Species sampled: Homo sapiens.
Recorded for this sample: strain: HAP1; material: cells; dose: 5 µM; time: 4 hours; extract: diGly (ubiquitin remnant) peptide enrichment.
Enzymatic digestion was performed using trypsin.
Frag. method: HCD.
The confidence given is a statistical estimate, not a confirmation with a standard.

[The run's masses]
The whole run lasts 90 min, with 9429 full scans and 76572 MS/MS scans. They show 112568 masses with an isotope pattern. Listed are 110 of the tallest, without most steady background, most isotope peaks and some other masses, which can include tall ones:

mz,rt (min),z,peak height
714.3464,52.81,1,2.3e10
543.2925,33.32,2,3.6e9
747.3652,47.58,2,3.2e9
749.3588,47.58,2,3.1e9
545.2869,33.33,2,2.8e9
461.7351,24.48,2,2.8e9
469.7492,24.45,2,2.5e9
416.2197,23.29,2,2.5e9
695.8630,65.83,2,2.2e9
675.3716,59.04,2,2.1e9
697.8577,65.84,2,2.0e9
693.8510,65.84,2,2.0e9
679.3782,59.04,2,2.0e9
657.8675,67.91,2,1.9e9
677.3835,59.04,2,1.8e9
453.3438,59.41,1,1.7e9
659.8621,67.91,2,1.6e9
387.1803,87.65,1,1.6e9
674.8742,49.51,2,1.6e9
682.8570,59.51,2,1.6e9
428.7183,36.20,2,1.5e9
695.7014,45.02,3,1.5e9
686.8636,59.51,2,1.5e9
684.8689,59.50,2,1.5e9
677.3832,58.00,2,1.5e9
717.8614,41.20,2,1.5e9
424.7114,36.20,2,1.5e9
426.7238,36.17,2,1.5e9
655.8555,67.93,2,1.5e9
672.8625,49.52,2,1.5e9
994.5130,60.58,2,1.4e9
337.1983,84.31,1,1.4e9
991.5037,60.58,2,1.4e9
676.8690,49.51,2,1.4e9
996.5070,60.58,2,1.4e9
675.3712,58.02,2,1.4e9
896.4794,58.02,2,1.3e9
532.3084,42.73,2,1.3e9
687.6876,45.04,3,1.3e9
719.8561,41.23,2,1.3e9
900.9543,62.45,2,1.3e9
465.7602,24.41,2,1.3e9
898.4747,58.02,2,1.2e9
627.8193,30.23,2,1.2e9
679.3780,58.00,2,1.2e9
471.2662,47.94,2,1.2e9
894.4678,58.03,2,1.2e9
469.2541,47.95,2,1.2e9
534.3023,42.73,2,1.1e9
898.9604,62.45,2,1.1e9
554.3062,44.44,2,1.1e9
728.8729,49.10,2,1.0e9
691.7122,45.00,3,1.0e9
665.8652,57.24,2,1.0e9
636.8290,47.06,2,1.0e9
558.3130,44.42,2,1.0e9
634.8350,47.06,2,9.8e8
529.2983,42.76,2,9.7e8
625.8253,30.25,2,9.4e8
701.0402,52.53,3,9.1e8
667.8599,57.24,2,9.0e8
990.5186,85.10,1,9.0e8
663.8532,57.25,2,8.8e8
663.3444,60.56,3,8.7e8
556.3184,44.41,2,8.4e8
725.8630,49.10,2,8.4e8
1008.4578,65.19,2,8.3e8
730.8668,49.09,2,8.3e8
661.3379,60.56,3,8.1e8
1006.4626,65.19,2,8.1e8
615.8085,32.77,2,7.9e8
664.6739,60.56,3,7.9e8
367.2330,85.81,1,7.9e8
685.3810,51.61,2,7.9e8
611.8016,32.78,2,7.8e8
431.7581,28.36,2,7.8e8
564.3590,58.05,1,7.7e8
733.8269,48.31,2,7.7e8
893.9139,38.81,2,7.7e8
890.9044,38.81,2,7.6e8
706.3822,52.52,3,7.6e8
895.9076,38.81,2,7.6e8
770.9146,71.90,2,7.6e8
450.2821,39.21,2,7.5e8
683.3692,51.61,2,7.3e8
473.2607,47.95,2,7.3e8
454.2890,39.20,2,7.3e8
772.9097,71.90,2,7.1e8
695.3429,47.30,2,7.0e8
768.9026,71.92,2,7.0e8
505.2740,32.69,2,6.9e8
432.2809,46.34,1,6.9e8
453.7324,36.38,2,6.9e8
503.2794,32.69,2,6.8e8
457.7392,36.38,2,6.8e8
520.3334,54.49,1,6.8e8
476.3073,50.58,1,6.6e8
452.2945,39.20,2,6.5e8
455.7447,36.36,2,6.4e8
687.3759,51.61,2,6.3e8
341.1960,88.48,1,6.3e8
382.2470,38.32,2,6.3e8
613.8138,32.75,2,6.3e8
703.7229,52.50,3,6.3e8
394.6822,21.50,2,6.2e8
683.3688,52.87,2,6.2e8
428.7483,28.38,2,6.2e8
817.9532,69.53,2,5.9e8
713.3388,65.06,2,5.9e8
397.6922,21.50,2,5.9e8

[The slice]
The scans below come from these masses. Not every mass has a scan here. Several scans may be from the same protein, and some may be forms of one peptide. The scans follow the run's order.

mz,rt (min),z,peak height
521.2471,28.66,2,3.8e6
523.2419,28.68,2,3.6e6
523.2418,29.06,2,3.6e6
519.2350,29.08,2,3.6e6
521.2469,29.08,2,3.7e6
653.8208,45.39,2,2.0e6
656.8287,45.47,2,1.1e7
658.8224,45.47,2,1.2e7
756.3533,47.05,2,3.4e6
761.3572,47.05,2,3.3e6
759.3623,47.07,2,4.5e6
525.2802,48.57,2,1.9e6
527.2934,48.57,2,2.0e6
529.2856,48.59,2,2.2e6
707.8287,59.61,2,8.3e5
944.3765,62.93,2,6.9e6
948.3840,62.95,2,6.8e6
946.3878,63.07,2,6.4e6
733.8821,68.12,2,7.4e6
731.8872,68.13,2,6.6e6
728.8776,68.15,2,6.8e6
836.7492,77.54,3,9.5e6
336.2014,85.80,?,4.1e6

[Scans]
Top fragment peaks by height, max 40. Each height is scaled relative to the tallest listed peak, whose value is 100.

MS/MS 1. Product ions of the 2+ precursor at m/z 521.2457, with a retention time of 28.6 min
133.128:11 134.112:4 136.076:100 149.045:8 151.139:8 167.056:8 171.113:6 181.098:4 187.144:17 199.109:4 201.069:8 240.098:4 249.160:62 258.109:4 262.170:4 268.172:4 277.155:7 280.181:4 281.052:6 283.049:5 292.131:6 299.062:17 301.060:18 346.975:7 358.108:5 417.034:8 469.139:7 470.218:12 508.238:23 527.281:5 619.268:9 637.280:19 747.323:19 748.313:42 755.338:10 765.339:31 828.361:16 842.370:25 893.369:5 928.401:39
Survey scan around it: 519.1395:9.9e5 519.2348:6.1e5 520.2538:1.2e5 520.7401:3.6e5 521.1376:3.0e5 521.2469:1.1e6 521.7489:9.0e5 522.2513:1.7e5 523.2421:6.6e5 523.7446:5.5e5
What each peak is:
y1+ +K[+4.0251]	151.139
y2+ +E	280.181
y3+ +C[+125.0477]	508.238
y4+ +E	637.280
y5+ +Q	765.339
y6+ +Y	928.401
b2+ +LY	277.155
y1-H2O+	133.128
y1-NH3+	134.112
y2-H2O+	262.170
y4-H2O+	619.268
y5-H2O+	747.323
y5-NH3+	748.313
a2+	249.160
int. QE-H2O	240.098
int. QE	258.109
int. YQ	292.131
int. EC[+125.0477]	358.108
immonium Y	136.076
Match: LYQEC[+125.0477]EK[+4.0251]
Est. probability: 90%
From: Heat shock 70 kDa protein 4L (HSPA4L, O95757) (or a close relative)

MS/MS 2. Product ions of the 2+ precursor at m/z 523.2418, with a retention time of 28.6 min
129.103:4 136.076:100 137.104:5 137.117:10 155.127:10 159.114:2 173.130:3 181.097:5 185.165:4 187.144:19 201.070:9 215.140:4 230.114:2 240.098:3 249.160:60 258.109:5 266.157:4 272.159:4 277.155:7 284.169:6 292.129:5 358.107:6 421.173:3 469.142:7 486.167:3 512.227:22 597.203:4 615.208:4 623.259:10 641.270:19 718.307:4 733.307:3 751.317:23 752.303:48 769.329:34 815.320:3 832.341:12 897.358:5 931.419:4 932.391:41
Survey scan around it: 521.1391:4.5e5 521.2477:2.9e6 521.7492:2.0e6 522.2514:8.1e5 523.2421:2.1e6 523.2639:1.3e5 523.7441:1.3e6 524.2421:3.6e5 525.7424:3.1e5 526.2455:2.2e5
Compared with scan 1, the neutral mass is about 3.99 Da heavier. The peaks in common include that scan's b2+. Moved by the same mass: that scan's y1+ to 155.127, y2+ to 284.169, y3+ to 512.227, y4+ to 641.270, y5+ to 769.329.
What each peak is:
y1+ +K[+8.0142]	155.127
y2+ +E	284.169
y3+ +C[+125.0477]	512.227
y4+ +E	641.270
y5+ +Q	769.329
y6+ +Y	932.391
b2+ +LY	277.155
y1-H2O+	137.117
y2-H2O+	266.157
y4-H2O+	623.259
y5-H2O+	751.317
y5-NH3+	752.303
a2+	249.160
int. QE-CO	230.114
int. QE-H2O	240.098
int. QE	258.109
int. YQ	292.129
int. EC[+125.0477]	358.107
int. YQE	421.173
int. QEC[+125.0477]	486.167
int. QEC[+125.0477]E	615.208
immonium Y	136.076
Match: LYQEC[+125.0477]EK[+8.0142]
Est. probability: 90%
From: Heat shock 70 kDa protein 4L (HSPA4L, O95757) (or a close relative)

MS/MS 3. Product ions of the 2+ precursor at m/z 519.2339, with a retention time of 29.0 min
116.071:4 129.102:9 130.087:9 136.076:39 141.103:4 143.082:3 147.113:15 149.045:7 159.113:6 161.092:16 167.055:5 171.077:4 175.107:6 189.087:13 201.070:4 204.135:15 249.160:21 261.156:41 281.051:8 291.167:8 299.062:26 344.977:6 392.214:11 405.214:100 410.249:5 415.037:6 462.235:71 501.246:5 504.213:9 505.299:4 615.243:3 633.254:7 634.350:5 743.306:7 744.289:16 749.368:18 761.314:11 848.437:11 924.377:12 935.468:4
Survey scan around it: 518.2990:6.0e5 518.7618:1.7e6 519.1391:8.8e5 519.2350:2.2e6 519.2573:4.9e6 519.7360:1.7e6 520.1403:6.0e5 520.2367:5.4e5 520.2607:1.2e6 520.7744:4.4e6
Relative to scan 1, the neutral mass is about 4.02 Da lighter. Shifted by that mass: scan 1's y1+ to 147.113, y3+ to 504.213, y4+ to 633.254, y5+ to 761.314, y6+ to 924.377.
What each peak is:
y1+ +K	147.113
y3+ +C[+125.0477]E	504.213
y4+ +E	633.254
y5+ +Q	761.314
y6+ +Y	924.377
b3+ +LYQ	405.214
y1-H2O+	129.102
y1-NH3+	130.087
y4-H2O+	615.243
y5-H2O+	743.306
a2+	249.160
immonium Y	136.076
Match: LYQEC[+125.0477]EK
Est. probability: 90%
From: Heat shock 70 kDa protein 4L (HSPA4L, O95757) (or a close relative)

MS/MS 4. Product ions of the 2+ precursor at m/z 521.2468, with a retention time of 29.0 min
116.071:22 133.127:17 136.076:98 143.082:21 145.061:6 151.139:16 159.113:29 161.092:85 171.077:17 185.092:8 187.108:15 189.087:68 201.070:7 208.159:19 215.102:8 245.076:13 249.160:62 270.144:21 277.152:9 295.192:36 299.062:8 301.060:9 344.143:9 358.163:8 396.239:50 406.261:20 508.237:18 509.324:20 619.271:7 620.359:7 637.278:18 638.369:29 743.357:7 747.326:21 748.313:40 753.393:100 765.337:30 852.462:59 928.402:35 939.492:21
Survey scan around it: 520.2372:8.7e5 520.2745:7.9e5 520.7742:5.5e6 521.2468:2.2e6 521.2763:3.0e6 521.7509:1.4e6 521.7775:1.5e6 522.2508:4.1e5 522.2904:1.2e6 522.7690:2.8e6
The same precursor as scan 1 and at about the same time. Recurring here: scan 1's b2+, y1+, y3+, y4+, y5+ and y6+.
What each peak is:
y1+ +K[+4.0251]	151.139
y3+ +C[+125.0477]E	508.237
y4+ +E	637.278
y5+ +Q	765.337
y6+ +Y	928.402
b2+ +LY	277.152
y1-H2O+	133.127
y4-H2O+	619.271
y5-H2O+	747.326
y5-NH3+	748.313
a2+	249.160
immonium Y	136.076
Match: LYQEC[+125.0477]EK[+4.0251]
Est. probability: 90%
From: Heat shock 70 kDa protein 4L (HSPA4L, O95757) (or a close relative)

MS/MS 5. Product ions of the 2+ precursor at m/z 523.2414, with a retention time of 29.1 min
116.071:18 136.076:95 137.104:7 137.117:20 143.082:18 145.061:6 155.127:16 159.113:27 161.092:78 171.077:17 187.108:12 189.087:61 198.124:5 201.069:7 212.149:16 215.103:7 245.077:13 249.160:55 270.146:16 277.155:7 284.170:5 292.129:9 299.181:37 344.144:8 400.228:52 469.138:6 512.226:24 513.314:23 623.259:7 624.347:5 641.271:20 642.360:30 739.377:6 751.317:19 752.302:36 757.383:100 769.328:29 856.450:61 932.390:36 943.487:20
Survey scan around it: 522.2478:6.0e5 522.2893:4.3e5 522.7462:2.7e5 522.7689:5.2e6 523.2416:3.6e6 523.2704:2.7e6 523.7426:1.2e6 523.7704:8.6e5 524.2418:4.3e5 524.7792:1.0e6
Same precursor as scan 2 and at about the same time. Recurring here: that scan's b2+, y1+, y2+, y3+, y4+, y5+ and y6+.
What each peak is:
y1+ +K[+8.0142]	155.127
y2+ +E	284.170
y3+ +C[+125.0477]	512.226
y4+ +E	641.271
y5+ +Q	769.328
y6+ +Y	932.390
b2+ +LY	277.155
y1-H2O+	137.117
y4-H2O+	623.259
y5-H2O+	751.317
y5-NH3+	752.302
a2+	249.160
immonium Y	136.076
Match: LYQEC[+125.0477]EK[+8.0142]
Est. probability: 90%
From: Heat shock 70 kDa protein 4L (HSPA4L, O95757) (or a close relative)

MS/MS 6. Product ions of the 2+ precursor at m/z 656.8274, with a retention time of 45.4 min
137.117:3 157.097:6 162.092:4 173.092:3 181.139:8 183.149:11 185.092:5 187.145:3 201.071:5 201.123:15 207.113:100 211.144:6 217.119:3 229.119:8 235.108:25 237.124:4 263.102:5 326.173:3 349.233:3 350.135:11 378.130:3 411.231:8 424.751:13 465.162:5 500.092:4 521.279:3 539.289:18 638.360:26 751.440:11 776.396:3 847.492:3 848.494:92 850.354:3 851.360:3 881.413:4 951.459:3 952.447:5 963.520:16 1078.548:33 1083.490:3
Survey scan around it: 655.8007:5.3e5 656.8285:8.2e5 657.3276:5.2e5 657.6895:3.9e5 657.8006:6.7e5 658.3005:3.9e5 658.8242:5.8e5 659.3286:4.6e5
What each peak is:
y1+ +R(+6)	181.139
y3+ +TE	411.231
y4+ +Q	539.289
y5+ +V	638.360
y6+ +I	751.440
y7+ +P	848.494
y7++	424.751
y8+ +D	963.520
y9+ +D	1078.548
b2+ +SF	235.108
b3+ +D	350.135
b4+ +D	465.162
y4-H2O+	521.279
a2+	207.113
int. PI-CO	183.149
int. PI	211.144
int. FD	263.102
int. DPI	326.173
int. FDD	378.130
Match: SFDDPIVQTER(+6)
Est. probability: 99%
From: Heat shock 70 kDa protein 4L (HSPA4L, O95757)

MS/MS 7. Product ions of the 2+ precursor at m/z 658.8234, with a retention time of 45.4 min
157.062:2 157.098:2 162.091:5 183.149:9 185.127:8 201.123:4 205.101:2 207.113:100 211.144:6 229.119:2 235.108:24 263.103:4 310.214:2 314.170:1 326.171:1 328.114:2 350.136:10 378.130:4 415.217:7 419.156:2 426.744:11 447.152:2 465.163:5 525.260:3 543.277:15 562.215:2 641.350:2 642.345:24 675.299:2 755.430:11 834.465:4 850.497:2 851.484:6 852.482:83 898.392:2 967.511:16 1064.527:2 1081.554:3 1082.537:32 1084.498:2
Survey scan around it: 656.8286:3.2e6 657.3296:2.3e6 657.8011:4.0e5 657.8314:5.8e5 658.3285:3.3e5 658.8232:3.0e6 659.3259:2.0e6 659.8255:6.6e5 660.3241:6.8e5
Compared with scan 6, this peptide measures about 3.99 Da heavier. The peaks in common include that scan's b2+, b3+ and b4+. Moved by the same mass: scan 6's y1+ to 185.127, y3+ to 415.217, y4+ to 543.277, y5+ to 642.345, y6+ to 755.430.
What each peak is:
y1+ +R(+10)	185.127
y2+ +E	314.170
y3+ +T	415.217
y4+ +Q	543.277
y5+ +V	642.345
y6+ +I	755.430
y7+ +P	852.482
y7++	426.744
y8+ +D	967.511
y9+ +D	1082.537
b2+ +SF	235.108
b3+ +D	350.136
b4+ +D	465.163
b5+ +P	562.215
b6+ +I	675.299
y7-H2O+	834.465
y9-H2O+	1064.527
b4-H2O+	447.152
a2+	207.113
int. PI-CO	183.149
int. PI	211.144
int. FD	263.103
int. PIV	310.214
int. DPI	326.171
int. DDP	328.114
int. FDD	378.130
Match: SFDDPIVQTER(+10)
Est. probability: 99%
From: Heat shock 70 kDa protein 4L (HSPA4L, O95757)

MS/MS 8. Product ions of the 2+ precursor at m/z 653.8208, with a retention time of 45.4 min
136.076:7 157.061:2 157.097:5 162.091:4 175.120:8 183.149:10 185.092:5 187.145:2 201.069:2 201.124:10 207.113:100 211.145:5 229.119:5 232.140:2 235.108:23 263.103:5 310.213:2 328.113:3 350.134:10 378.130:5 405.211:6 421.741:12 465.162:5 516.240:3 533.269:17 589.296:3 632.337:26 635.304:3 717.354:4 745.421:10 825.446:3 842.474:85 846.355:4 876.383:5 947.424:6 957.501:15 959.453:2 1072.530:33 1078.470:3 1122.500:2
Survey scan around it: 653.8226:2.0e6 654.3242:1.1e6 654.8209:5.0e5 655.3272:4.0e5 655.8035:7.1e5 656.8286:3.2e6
Compared with scan 6, the neutral mass is about 6.01 Da lighter. Shared peaks include that scan's b2+, b3+ and b4+. Shifted by that mass: that scan's y1+ to 175.120, y3+ to 405.211, y4+ to 533.269, y5+ to 632.337, y6+ to 745.421.
What each peak is:
y1+ +R	175.120
y3+ +TE	405.211
y4+ +Q	533.269
y5+ +V	632.337
y6+ +I	745.421
y7+ +P	842.474
y7++	421.741
y8+ +D	957.501
y9+ +D	1072.530
b2+ +SF	235.108
b3+ +D	350.134
b4+ +D	465.162
y4-NH3+	516.240
y7-NH3+	825.446
a2+	207.113
int. PI-CO	183.149
int. PI	211.145
int. FD	263.103
int. PIV	310.213
int. DDP	328.113
int. FDD	378.130
Match: SFDDPIVQTER
Est. probability: 99%
From: Heat shock 70 kDa protein 4L (HSPA4L, O95757)

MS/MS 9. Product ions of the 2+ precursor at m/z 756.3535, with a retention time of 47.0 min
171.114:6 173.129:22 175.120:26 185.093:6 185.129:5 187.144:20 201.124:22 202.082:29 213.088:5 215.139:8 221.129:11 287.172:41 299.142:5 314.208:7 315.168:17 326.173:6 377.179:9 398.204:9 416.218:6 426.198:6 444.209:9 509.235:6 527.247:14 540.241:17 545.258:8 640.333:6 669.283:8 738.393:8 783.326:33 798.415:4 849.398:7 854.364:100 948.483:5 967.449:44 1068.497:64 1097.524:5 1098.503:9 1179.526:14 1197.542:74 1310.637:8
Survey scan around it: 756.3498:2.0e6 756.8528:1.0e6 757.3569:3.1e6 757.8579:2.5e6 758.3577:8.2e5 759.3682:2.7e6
What each peak is:
y1+ +R	175.120
y3+ +SD	377.179
y4+ +Y	540.241
y5+ +E	669.283
y6+ +N	783.326
y7+ +A	854.364
y8+ +I	967.449
y9+ +T	1068.497
y10+ +E	1197.542
b3+ +SGG	202.082
b4+ +I	315.168
b5+ +E	444.209
b6+ +T	545.258
y10-H2O+	1179.526
b5-H2O+	426.198
b6-H2O+	527.247
b7-H2O+	640.333
a4+	287.172
int. GI	171.114
int. IA	185.129
int. TI-CO	187.144
int. TI	215.139
Match: SGGIETIANEYSDR
Est. probability: 99%
From: Heat shock 70 kDa protein 4L (HSPA4L, O95757)

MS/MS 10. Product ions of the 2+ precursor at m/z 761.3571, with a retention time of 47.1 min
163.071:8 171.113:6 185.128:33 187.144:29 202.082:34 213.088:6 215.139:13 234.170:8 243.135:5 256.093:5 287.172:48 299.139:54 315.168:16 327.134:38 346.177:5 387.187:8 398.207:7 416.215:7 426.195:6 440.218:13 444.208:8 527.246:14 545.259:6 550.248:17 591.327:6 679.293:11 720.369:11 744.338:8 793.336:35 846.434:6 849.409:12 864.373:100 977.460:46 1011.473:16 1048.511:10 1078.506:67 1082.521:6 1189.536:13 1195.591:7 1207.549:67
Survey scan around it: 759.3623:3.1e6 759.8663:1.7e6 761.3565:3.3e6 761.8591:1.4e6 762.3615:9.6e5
Against scan 9, the neutral mass is about 10.01 Da heavier. Recurring here: that scan's b3+, b4+, b5+ and b6+. Shifted by that mass: scan 9's y1+ to 185.128, y3+ to 387.187, y4+ to 550.248, y5+ to 679.293, y6+ to 793.336.
What each peak is:
y1+ +R(+10)	185.128
y3+ +SD	387.187
y4+ +Y	550.248
y5+ +E	679.293
y6+ +N	793.336
y7+ +A	864.373
y8+ +I	977.460
y9+ +T	1078.506
y10+ +E	1207.549
b3+ +SGG	202.082
b4+ +I	315.168
b5+ +E	444.208
b6+ +T	545.259
y10-H2O+	1189.536
b5-H2O+	426.195
b6-H2O+	527.246
a4+	287.172
a5+	416.215
int. GI	171.113
int. TI-CO	187.144
int. TI	215.139
int. IE	243.135
Match: SGGIETIANEYSDR(+10)
Est. probability: 99%
From: Heat shock 70 kDa protein 4L (HSPA4L, O95757)

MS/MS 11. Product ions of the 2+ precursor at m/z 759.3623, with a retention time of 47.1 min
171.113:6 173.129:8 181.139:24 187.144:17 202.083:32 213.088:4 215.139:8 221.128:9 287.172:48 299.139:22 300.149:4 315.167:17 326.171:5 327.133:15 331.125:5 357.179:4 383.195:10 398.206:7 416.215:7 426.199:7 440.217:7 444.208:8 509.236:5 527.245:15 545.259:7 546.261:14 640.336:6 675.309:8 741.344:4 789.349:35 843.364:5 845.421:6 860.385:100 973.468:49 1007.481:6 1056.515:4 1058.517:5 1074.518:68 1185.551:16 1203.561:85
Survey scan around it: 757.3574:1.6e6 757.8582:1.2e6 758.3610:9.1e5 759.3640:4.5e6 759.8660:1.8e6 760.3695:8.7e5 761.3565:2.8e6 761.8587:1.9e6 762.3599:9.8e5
Compared with scan 9, the neutral mass is about 6.02 Da heavier. Recurring here: that scan's b3+, b4+, b5+ and b6+. Moved by the same mass: scan 9's y1+ to 181.139, y3+ to 383.195, y4+ to 546.261, y5+ to 675.309, y6+ to 789.349.
What each peak is:
y1+ +R(+6)	181.139
y3+ +SD	383.195
y4+ +Y	546.261
y5+ +E	675.309
y6+ +N	789.349
y7+ +A	860.385
y8+ +I	973.468
y9+ +T	1074.518
y10+ +E	1203.561
b3+ +SGG	202.083
b4+ +I	315.167
b5+ +E	444.208
b6+ +T	545.259
y7-NH3+	843.364
y9-H2O+	1056.515
y10-H2O+	1185.551
b5-H2O+	426.199
b6-H2O+	527.245
b7-H2O+	640.336
a4+	287.172
a5+	416.215
int. GI	171.113
int. TI-CO	187.144
int. TI	215.139
int. GGIE	357.179
Match: SGGIETIANEYSDR(+6)
Est. probability: 99%
From: Heat shock 70 kDa protein 4L (HSPA4L, O95757)

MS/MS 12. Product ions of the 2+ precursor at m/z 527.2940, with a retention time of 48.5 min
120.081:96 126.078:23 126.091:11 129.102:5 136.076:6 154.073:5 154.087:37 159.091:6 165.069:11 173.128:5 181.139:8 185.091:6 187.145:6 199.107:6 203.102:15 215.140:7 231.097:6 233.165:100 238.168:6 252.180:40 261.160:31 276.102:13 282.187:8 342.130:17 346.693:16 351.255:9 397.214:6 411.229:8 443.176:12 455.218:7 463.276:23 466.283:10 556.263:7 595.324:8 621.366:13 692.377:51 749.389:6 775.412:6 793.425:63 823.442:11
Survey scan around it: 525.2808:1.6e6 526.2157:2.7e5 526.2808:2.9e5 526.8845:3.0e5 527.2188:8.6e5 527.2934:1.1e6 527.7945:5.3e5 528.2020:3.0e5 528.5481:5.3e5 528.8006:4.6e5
What each peak is:
y2+ +SK(+4)	238.168
y3+ +L	351.255
y4+ +D	466.283
y5+ +E	595.324
y6+ +P	692.377
y6++	346.693
y7+ +T	793.425
y7++	397.214
b2+ +FI	261.160
y7-H2O+	775.412
a2+	233.165
int. IT-CO	187.145
int. TP	199.107
int. IT	215.140
int. PED	342.130
int. TPED	443.176
int. PEDL	455.218
immonium F	120.081
Match: FITPEDLSK(+4)
Est. probability: 99%
From: Heat shock 70 kDa protein 4L (HSPA4L, O95757)

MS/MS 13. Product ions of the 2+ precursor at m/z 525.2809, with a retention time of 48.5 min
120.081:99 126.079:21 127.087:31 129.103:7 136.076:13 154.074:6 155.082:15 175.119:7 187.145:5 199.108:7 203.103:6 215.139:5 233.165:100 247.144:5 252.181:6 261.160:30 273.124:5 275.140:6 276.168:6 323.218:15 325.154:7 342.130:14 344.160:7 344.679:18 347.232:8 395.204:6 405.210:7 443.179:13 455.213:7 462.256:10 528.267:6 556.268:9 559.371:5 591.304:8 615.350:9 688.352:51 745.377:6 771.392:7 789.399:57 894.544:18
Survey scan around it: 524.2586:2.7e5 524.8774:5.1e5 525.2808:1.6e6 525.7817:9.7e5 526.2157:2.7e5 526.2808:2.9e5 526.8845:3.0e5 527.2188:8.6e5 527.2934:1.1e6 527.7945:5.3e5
Compared with scan 12, the neutral mass is about 4.03 Da lighter. Recurring here: that scan's b2+. Shifted by that mass, divided by the ion's charge: scan 12's y3+ to 347.232, y4+ to 462.256, y5+ to 591.304, y6+ to 688.352, y6++ to 344.679.
What each peak is:
y3+ +LSK	347.232
y4+ +D	462.256
y5+ +E	591.304
y6+ +P	688.352
y6++	344.679
y7+ +T	789.399
y7++	395.204
b2+ +FI	261.160
y1-H2O+	129.103
y7-H2O+	771.392
a2+	233.165
int. IT-CO	187.145
int. TP	199.108
int. IT	215.139
int. PED	342.130
int. TPED	443.179
int. PEDL	455.213
immonium F	120.081
Match: FITPEDLSK
Est. probability: 99%
From: Heat shock 70 kDa protein 4L (HSPA4L, O95757)

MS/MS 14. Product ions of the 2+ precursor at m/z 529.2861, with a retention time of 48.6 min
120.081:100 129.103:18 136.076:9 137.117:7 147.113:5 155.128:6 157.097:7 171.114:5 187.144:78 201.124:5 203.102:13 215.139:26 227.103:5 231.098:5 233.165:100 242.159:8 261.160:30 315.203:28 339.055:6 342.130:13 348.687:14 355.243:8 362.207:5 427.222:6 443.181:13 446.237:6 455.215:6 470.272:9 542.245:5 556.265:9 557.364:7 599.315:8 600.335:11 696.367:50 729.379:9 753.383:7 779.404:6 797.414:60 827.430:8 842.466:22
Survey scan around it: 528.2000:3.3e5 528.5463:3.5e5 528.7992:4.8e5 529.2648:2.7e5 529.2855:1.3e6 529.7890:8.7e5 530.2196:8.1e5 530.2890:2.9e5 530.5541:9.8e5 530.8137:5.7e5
Relative to scan 13, this peptide measures about 8.01 Da heavier. The peaks in common include that scan's b2+. Shifted by that mass, divided by the ion's charge: scan 13's y3+ to 355.243, y4+ to 470.272, y5+ to 599.315, y6+ to 696.367, y6++ to 348.687.
What each peak is:
y1+ +K(+8)	155.128
y2+ +S	242.159
y3+ +L	355.243
y4+ +D	470.272
y5+ +E	599.315
y6+ +P	696.367
y6++	348.687
y7+ +T	797.414
b2+ +FI	261.160
b3+ +T	362.207
y1-H2O+	137.117
y7-H2O+	779.404
a2+	233.165
int. IT-CO	187.144
int. LS	201.124
int. IT	215.139
int. PE	227.103
int. PED	342.130
int. TPED	443.181
int. PEDL	455.215
int. PEDLS	542.245
immonium F	120.081
Match: FITPEDLSK(+8)
Est. probability: 99%
From: Heat shock 70 kDa protein 4L (HSPA4L, O95757)

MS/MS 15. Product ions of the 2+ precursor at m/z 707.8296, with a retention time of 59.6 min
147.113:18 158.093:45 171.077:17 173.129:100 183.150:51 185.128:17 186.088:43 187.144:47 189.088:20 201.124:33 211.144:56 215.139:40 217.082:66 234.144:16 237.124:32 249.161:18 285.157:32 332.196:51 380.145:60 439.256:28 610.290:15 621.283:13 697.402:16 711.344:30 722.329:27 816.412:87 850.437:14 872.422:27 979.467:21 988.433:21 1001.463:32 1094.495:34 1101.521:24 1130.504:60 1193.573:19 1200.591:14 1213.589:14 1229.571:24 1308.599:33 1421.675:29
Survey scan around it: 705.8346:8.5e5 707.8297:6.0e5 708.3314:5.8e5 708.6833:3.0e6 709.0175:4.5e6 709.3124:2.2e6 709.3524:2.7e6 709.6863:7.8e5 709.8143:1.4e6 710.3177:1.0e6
What each peak is:
y1+ +R(+10)	185.128
y2+ +F	332.196
y4+ +YD	610.290
y6+ +YV	872.422
y7+ +E	1001.463
y8+ +E	1130.504
y9+ +V	1229.571
b2+ +NA	186.088
b3+ +V	285.157
a2+	158.093
Match: NAVEEYVYDFR(+10)
Est. probability: 99%
From: Heat shock 70 kDa protein 4L (HSPA4L, O95757)

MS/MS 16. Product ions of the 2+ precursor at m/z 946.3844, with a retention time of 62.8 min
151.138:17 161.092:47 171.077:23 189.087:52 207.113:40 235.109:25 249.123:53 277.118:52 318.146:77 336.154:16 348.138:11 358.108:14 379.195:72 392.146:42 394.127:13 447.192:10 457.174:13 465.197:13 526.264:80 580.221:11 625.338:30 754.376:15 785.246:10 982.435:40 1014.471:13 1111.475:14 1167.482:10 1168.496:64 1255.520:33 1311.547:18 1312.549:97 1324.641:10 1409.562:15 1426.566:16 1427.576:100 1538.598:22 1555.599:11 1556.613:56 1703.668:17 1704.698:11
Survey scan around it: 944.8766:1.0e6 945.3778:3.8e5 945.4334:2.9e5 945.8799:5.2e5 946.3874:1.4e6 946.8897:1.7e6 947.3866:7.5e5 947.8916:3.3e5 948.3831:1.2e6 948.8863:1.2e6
What each peak is:
y1+ +K[+4.0251]	151.138
y2+ +C[+125.0477]	379.195
y3+ +F	526.264
y4+ +V	625.338
y5+ +E	754.376
y6+ +C[+125.0477]	982.435
y7+ +E	1111.475
y8+ +G	1168.496
y9+ +S	1255.520
y10+ +G	1312.549
y11+ +D	1427.576
y12+ +E	1556.613
y13+ +F	1703.668
b2+ +TS	189.087
b3+ +F	336.154
b4+ +E	465.197
b5+ +D	580.221
y11-H2O+	1409.562
y12-H2O+	1538.598
b2-H2O+	171.077
b3-H2O+	318.146
b4-H2O+	447.192
a2+	161.092
int. SF-CO	207.113
int. SF	235.109
int. FE-CO	249.123
int. FE	277.118
int. EC[+125.0477]	358.108
int. FED	392.146
int. C[+125.0477]EV	457.174
Match: TSFEDGSGEC[+125.0477]EVFC[+125.0477]K[+4.0251]
Est. probability: 90%
From: Heat shock 70 kDa protein 4L (HSPA4L, O95757)

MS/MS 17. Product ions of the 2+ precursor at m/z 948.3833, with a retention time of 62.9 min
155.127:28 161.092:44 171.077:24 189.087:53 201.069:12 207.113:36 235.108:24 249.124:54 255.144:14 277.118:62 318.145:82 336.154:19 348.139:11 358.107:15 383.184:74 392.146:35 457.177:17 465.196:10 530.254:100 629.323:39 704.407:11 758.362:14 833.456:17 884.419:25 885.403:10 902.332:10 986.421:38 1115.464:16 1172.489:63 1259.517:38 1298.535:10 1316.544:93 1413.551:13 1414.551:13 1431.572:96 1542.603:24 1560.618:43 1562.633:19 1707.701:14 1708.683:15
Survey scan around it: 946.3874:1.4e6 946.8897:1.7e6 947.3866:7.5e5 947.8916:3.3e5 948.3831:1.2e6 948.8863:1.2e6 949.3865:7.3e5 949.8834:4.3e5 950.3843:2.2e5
Against scan 16, the neutral mass is about 4.00 Da heavier. Shared peaks include that scan's b2+, b3+ and b4+. Shifted by that mass: scan 16's y2+ to 383.184, y3+ to 530.254, y4+ to 629.323, y5+ to 758.362, y6+ to 986.421.
What each peak is:
y1+ +K[+8.0142]	155.127
y2+ +C[+125.0477]	383.184
y3+ +F	530.254
y4+ +V	629.323
y5+ +E	758.362
y6+ +C[+125.0477]	986.421
y7+ +E	1115.464
y8+ +G	1172.489
y9+ +S	1259.517
y10+ +G	1316.544
y11+ +D	1431.572
y12+ +E	1560.618
y13+ +F	1707.701
b2+ +TS	189.087
b3+ +F	336.154
b4+ +E	465.196
y10-H2O+	1298.535
y11-H2O+	1413.551
y11-NH3+	1414.551
y12-H2O+	1542.603
b2-H2O+	171.077
b3-H2O+	318.145
a2+	161.092
int. SF-CO	207.113
int. SF	235.108
int. FE-CO	249.124
int. FE	277.118
int. EC[+125.0477]	358.107
int. FED	392.146
int. C[+125.0477]EV	457.177
Match: TSFEDGSGEC[+125.0477]EVFC[+125.0477]K[+8.0142]
Est. probability: 90%
From: Heat shock 70 kDa protein 4L (HSPA4L, O95757)

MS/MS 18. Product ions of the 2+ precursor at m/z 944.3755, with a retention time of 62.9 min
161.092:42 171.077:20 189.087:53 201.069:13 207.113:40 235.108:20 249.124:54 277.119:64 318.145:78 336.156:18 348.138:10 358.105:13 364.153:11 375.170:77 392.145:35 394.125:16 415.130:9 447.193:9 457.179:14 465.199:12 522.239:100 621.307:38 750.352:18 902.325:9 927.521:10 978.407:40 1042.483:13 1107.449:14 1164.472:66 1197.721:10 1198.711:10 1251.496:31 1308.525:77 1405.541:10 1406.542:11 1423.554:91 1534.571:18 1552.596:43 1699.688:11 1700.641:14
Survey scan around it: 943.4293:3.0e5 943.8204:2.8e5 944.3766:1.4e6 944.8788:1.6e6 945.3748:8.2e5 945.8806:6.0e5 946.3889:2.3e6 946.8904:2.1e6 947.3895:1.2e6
Relative to scan 16, this peptide measures about 4.02 Da lighter. The peaks in common include that scan's b2+, b3+ and b4+. Shifted by that mass: scan 16's y2+ to 375.170, y3+ to 522.239, y4+ to 621.307, y5+ to 750.352, y6+ to 978.407.
What each peak is:
y2+ +C[+125.0477]K	375.170
y3+ +F	522.239
y4+ +V	621.307
y5+ +E	750.352
y6+ +C[+125.0477]	978.407
y7+ +E	1107.449
y8+ +G	1164.472
y9+ +S	1251.496
y10+ +G	1308.525
y11+ +D	1423.554
y12+ +E	1552.596
b2+ +TS	189.087
b3+ +F	336.156
b4+ +E	465.199
y11-H2O+	1405.541
y12-H2O+	1534.571
b2-H2O+	171.077
b3-H2O+	318.145
b4-H2O+	447.193
a2+	161.092
int. SF-CO	207.113
int. SF	235.108
int. FE-CO	249.124
int. FE	277.119
int. EC[+125.0477]	358.105
int. SFE	364.153
int. FED	392.145
int. GEC[+125.0477]	415.130
int. C[+125.0477]EV	457.179
y11-H2O+ isotope	1406.542
Match: TSFEDGSGEC[+125.0477]EVFC[+125.0477]K
Est. probability: 90%
From: Heat shock 70 kDa protein 4L (HSPA4L, O95757)

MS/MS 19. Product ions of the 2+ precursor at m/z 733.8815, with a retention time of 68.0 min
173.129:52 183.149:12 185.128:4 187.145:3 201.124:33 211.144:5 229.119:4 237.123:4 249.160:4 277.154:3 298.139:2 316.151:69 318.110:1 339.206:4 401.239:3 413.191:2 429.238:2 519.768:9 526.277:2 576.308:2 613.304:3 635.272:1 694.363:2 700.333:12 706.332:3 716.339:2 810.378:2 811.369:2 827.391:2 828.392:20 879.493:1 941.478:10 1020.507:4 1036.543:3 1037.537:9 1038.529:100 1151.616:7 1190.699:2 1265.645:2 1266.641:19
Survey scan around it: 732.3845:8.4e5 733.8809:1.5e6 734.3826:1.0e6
What each peak is:
y1+ +R[+10.0083]	185.128
y4+ +SLC[+125.0477]	613.304
y5+ +S	700.333
y6+ +Q	828.392
y8+ +PI	1038.529
y8++	519.768
y9+ +L	1151.616
y9++	576.308
y10+ +D	1266.641
b2+ +SI	201.124
b3+ +D	316.151
b4+ +L	429.238
y6-H2O+	810.378
y6-NH3+	811.369
y8-H2O+	1020.507
b3-H2O+	298.139
a2+	173.129
a4+	401.239
int. LP-CO	183.149
int. LP	211.144
int. ID	229.119
Match: SIDLPIQSSLC[+125.0477]R[+10.0083]
Est. probability: 90%
From: Heat shock 70 kDa protein 4L (HSPA4L, O95757)

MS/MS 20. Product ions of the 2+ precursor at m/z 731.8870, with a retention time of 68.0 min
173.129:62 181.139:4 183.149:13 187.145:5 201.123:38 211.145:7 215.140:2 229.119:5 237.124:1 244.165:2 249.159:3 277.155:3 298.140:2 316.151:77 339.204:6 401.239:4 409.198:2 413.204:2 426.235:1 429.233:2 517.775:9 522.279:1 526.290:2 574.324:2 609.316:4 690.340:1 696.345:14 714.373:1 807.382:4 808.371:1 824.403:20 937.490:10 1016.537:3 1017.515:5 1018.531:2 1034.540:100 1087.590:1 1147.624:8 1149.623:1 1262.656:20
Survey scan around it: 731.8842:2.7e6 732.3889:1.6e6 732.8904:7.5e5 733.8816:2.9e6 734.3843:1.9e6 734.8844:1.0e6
Relative to scan 19, the neutral mass is about 3.99 Da lighter. The peaks in common include scan 19's b2+, b3+ and b4+. Moved by the same mass: scan 19's y1+ to 181.139, y4+ to 609.316, y5+ to 696.345, y6+ to 824.403, y8+ to 1034.540.
What each peak is:
y1+ +R[+6.0201]	181.139
y2+ +C[+125.0477]	409.198
y3+ +L	522.279
y4+ +S	609.316
y5+ +S	696.345
y6+ +Q	824.403
y7+ +I	937.490
y8+ +P	1034.540
y8++	517.775
y9+ +L	1147.624
y10+ +D	1262.656
b2+ +SI	201.123
b3+ +D	316.151
b4+ +L	429.233
b5+ +P	526.290
y6-NH3+	807.382
y8-H2O+	1016.537
y8-NH3+	1017.515
b3-H2O+	298.140
a2+	173.129
a4+	401.239
int. LP-CO	183.149
int. LP	211.145
int. ID	229.119
int. PIQ	339.204
int. PIQS	426.235
Match: SIDLPIQSSLC[+125.0477]R[+6.0201]
Est. probability: 90%
From: Heat shock 70 kDa protein 4L (HSPA4L, O95757)

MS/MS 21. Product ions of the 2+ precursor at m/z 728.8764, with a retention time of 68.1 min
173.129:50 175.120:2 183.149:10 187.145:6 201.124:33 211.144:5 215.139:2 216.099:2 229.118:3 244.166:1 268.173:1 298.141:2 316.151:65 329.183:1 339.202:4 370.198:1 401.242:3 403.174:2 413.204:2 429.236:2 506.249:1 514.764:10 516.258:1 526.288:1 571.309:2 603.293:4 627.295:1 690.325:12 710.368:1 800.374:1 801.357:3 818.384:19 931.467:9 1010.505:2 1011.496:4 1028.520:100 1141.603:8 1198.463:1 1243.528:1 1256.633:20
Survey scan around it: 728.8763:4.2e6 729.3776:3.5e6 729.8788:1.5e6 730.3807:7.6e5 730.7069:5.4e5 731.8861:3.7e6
Against scan 20, this peptide measures about 6.02 Da lighter. Recurring here: scan 20's b2+, b3+, b4+ and b5+. Moved by the same mass: that scan's y1+ to 175.120, y2+ to 403.174, y3+ to 516.258, y4+ to 603.293, y5+ to 690.325.
What each peak is:
y1+ +R	175.120
y2+ +C[+125.0477]	403.174
y3+ +L	516.258
y4+ +S	603.293
y5+ +S	690.325
y6+ +Q	818.384
y7+ +I	931.467
y8+ +P	1028.520
y8++	514.764
y9+ +L	1141.603
y9++	571.309
y10+ +D	1256.633
b2+ +SI	201.124
b3+ +D	316.151
b4+ +L	429.236
b5+ +P	526.288
y6-H2O+	800.374
y6-NH3+	801.357
y8-H2O+	1010.505
y8-NH3+	1011.496
y8-NH3++	506.249
b3-H2O+	298.141
a2+	173.129
a4+	401.242
int. LP-CO	183.149
int. LP	211.144
int. QS	216.099
int. ID	229.118
int. IQS	329.183
int. PIQ	339.202
Match: SIDLPIQSSLC[+125.0477]R
Est. probability: 90%
From: Heat shock 70 kDa protein 4L (HSPA4L, O95757)

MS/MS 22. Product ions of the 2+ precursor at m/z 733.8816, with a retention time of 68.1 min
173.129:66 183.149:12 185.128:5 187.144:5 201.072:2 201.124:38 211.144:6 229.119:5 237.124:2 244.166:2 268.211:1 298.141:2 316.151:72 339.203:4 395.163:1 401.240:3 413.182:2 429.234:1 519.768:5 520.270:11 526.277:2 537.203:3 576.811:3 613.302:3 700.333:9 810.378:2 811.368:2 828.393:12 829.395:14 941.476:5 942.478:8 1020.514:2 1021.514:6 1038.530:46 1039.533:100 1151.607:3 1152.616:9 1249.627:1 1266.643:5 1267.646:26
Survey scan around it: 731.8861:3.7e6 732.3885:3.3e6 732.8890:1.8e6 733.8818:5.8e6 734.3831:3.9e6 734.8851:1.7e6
The same precursor as scan 19 and at about the same time. The peaks in common include that scan's y1+, y4+, y5+, y6+, y8+, y8++, y9+ and y10+.
What each peak is:
y1+ +R[+10.0083]	185.128
y2+ +C[+125.0477]	413.182
y4+ +SL	613.302
y5+ +S	700.333
y6+ +Q	828.393
y8+ +PI	1038.530
y8++	519.768
y9+ +L	1151.607
y10+ +D	1266.643
b2+ +SI	201.124
b3+ +D	316.151
b4+ +L	429.234
y6-H2O+	810.378
y6-NH3+	811.368
y8-H2O+	1020.514
y10-NH3+	1249.627
b3-H2O+	298.141
a2+	173.129
a4+	401.240
int. LP-CO	183.149
int. LP	211.144
int. ID	229.119
int. PIQ	339.203
Match: SIDLPIQSSLC[+125.0477]R[+10.0083]
Est. probability: 90%
From: Heat shock 70 kDa protein 4L (HSPA4L, O95757)

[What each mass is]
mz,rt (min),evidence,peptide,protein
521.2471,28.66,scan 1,LYQEC[+125.0477]EK[+4.0251],HSPA4L (or a close relative)
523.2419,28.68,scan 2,LYQEC[+125.0477]EK[+8.0142],HSPA4L (or a close relative)
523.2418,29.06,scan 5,LYQEC[+125.0477]EK[+8.0142],HSPA4L (or a close relative)
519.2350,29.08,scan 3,LYQEC[+125.0477]EK,HSPA4L (or a close relative)
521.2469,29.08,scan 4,LYQEC[+125.0477]EK[+4.0251],HSPA4L (or a close relative)
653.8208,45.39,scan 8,SFDDPIVQTER,HSPA4L
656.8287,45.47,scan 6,SFDDPIVQTER(+6),HSPA4L
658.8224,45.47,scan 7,SFDDPIVQTER(+10),HSPA4L
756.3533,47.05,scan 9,SGGIETIANEYSDR,HSPA4L
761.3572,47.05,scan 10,SGGIETIANEYSDR(+10),HSPA4L
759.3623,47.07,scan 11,SGGIETIANEYSDR(+6),HSPA4L
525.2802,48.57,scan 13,FITPEDLSK,HSPA4L
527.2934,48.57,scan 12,FITPEDLSK(+4),HSPA4L
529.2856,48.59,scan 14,FITPEDLSK(+8),HSPA4L
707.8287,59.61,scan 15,NAVEEYVYDFR(+10),HSPA4L
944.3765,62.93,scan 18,TSFEDGSGEC[+125.0477]EVFC[+125.0477]K,HSPA4L
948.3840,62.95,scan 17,TSFEDGSGEC[+125.0477]EVFC[+125.0477]K[+8.0142],HSPA4L
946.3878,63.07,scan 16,TSFEDGSGEC[+125.0477]EVFC[+125.0477]K[+4.0251],HSPA4L
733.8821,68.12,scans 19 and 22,SIDLPIQSSLC[+125.0477]R[+10.0083],HSPA4L
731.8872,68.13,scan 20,SIDLPIQSSLC[+125.0477]R[+6.0201],HSPA4L
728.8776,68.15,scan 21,SIDLPIQSSLC[+125.0477]R,HSPA4L
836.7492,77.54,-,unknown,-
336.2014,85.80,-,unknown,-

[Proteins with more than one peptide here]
- Scans 1, 2, 3, 4, 5, 6, 7, 8, 9, 10, 11, 12, 13, 14, 15, 16, 17, 18, 19, 20, 21 and 22: 7 peptides of Heat shock 70 kDa protein 4L (HSPA4L, O95757). These scans cover residues 20-33, 74-84, 266-272, 408-422, 579-590, 622-632 and 642-650 of its 839 residues. 1 of the peptides could also come from a close relative.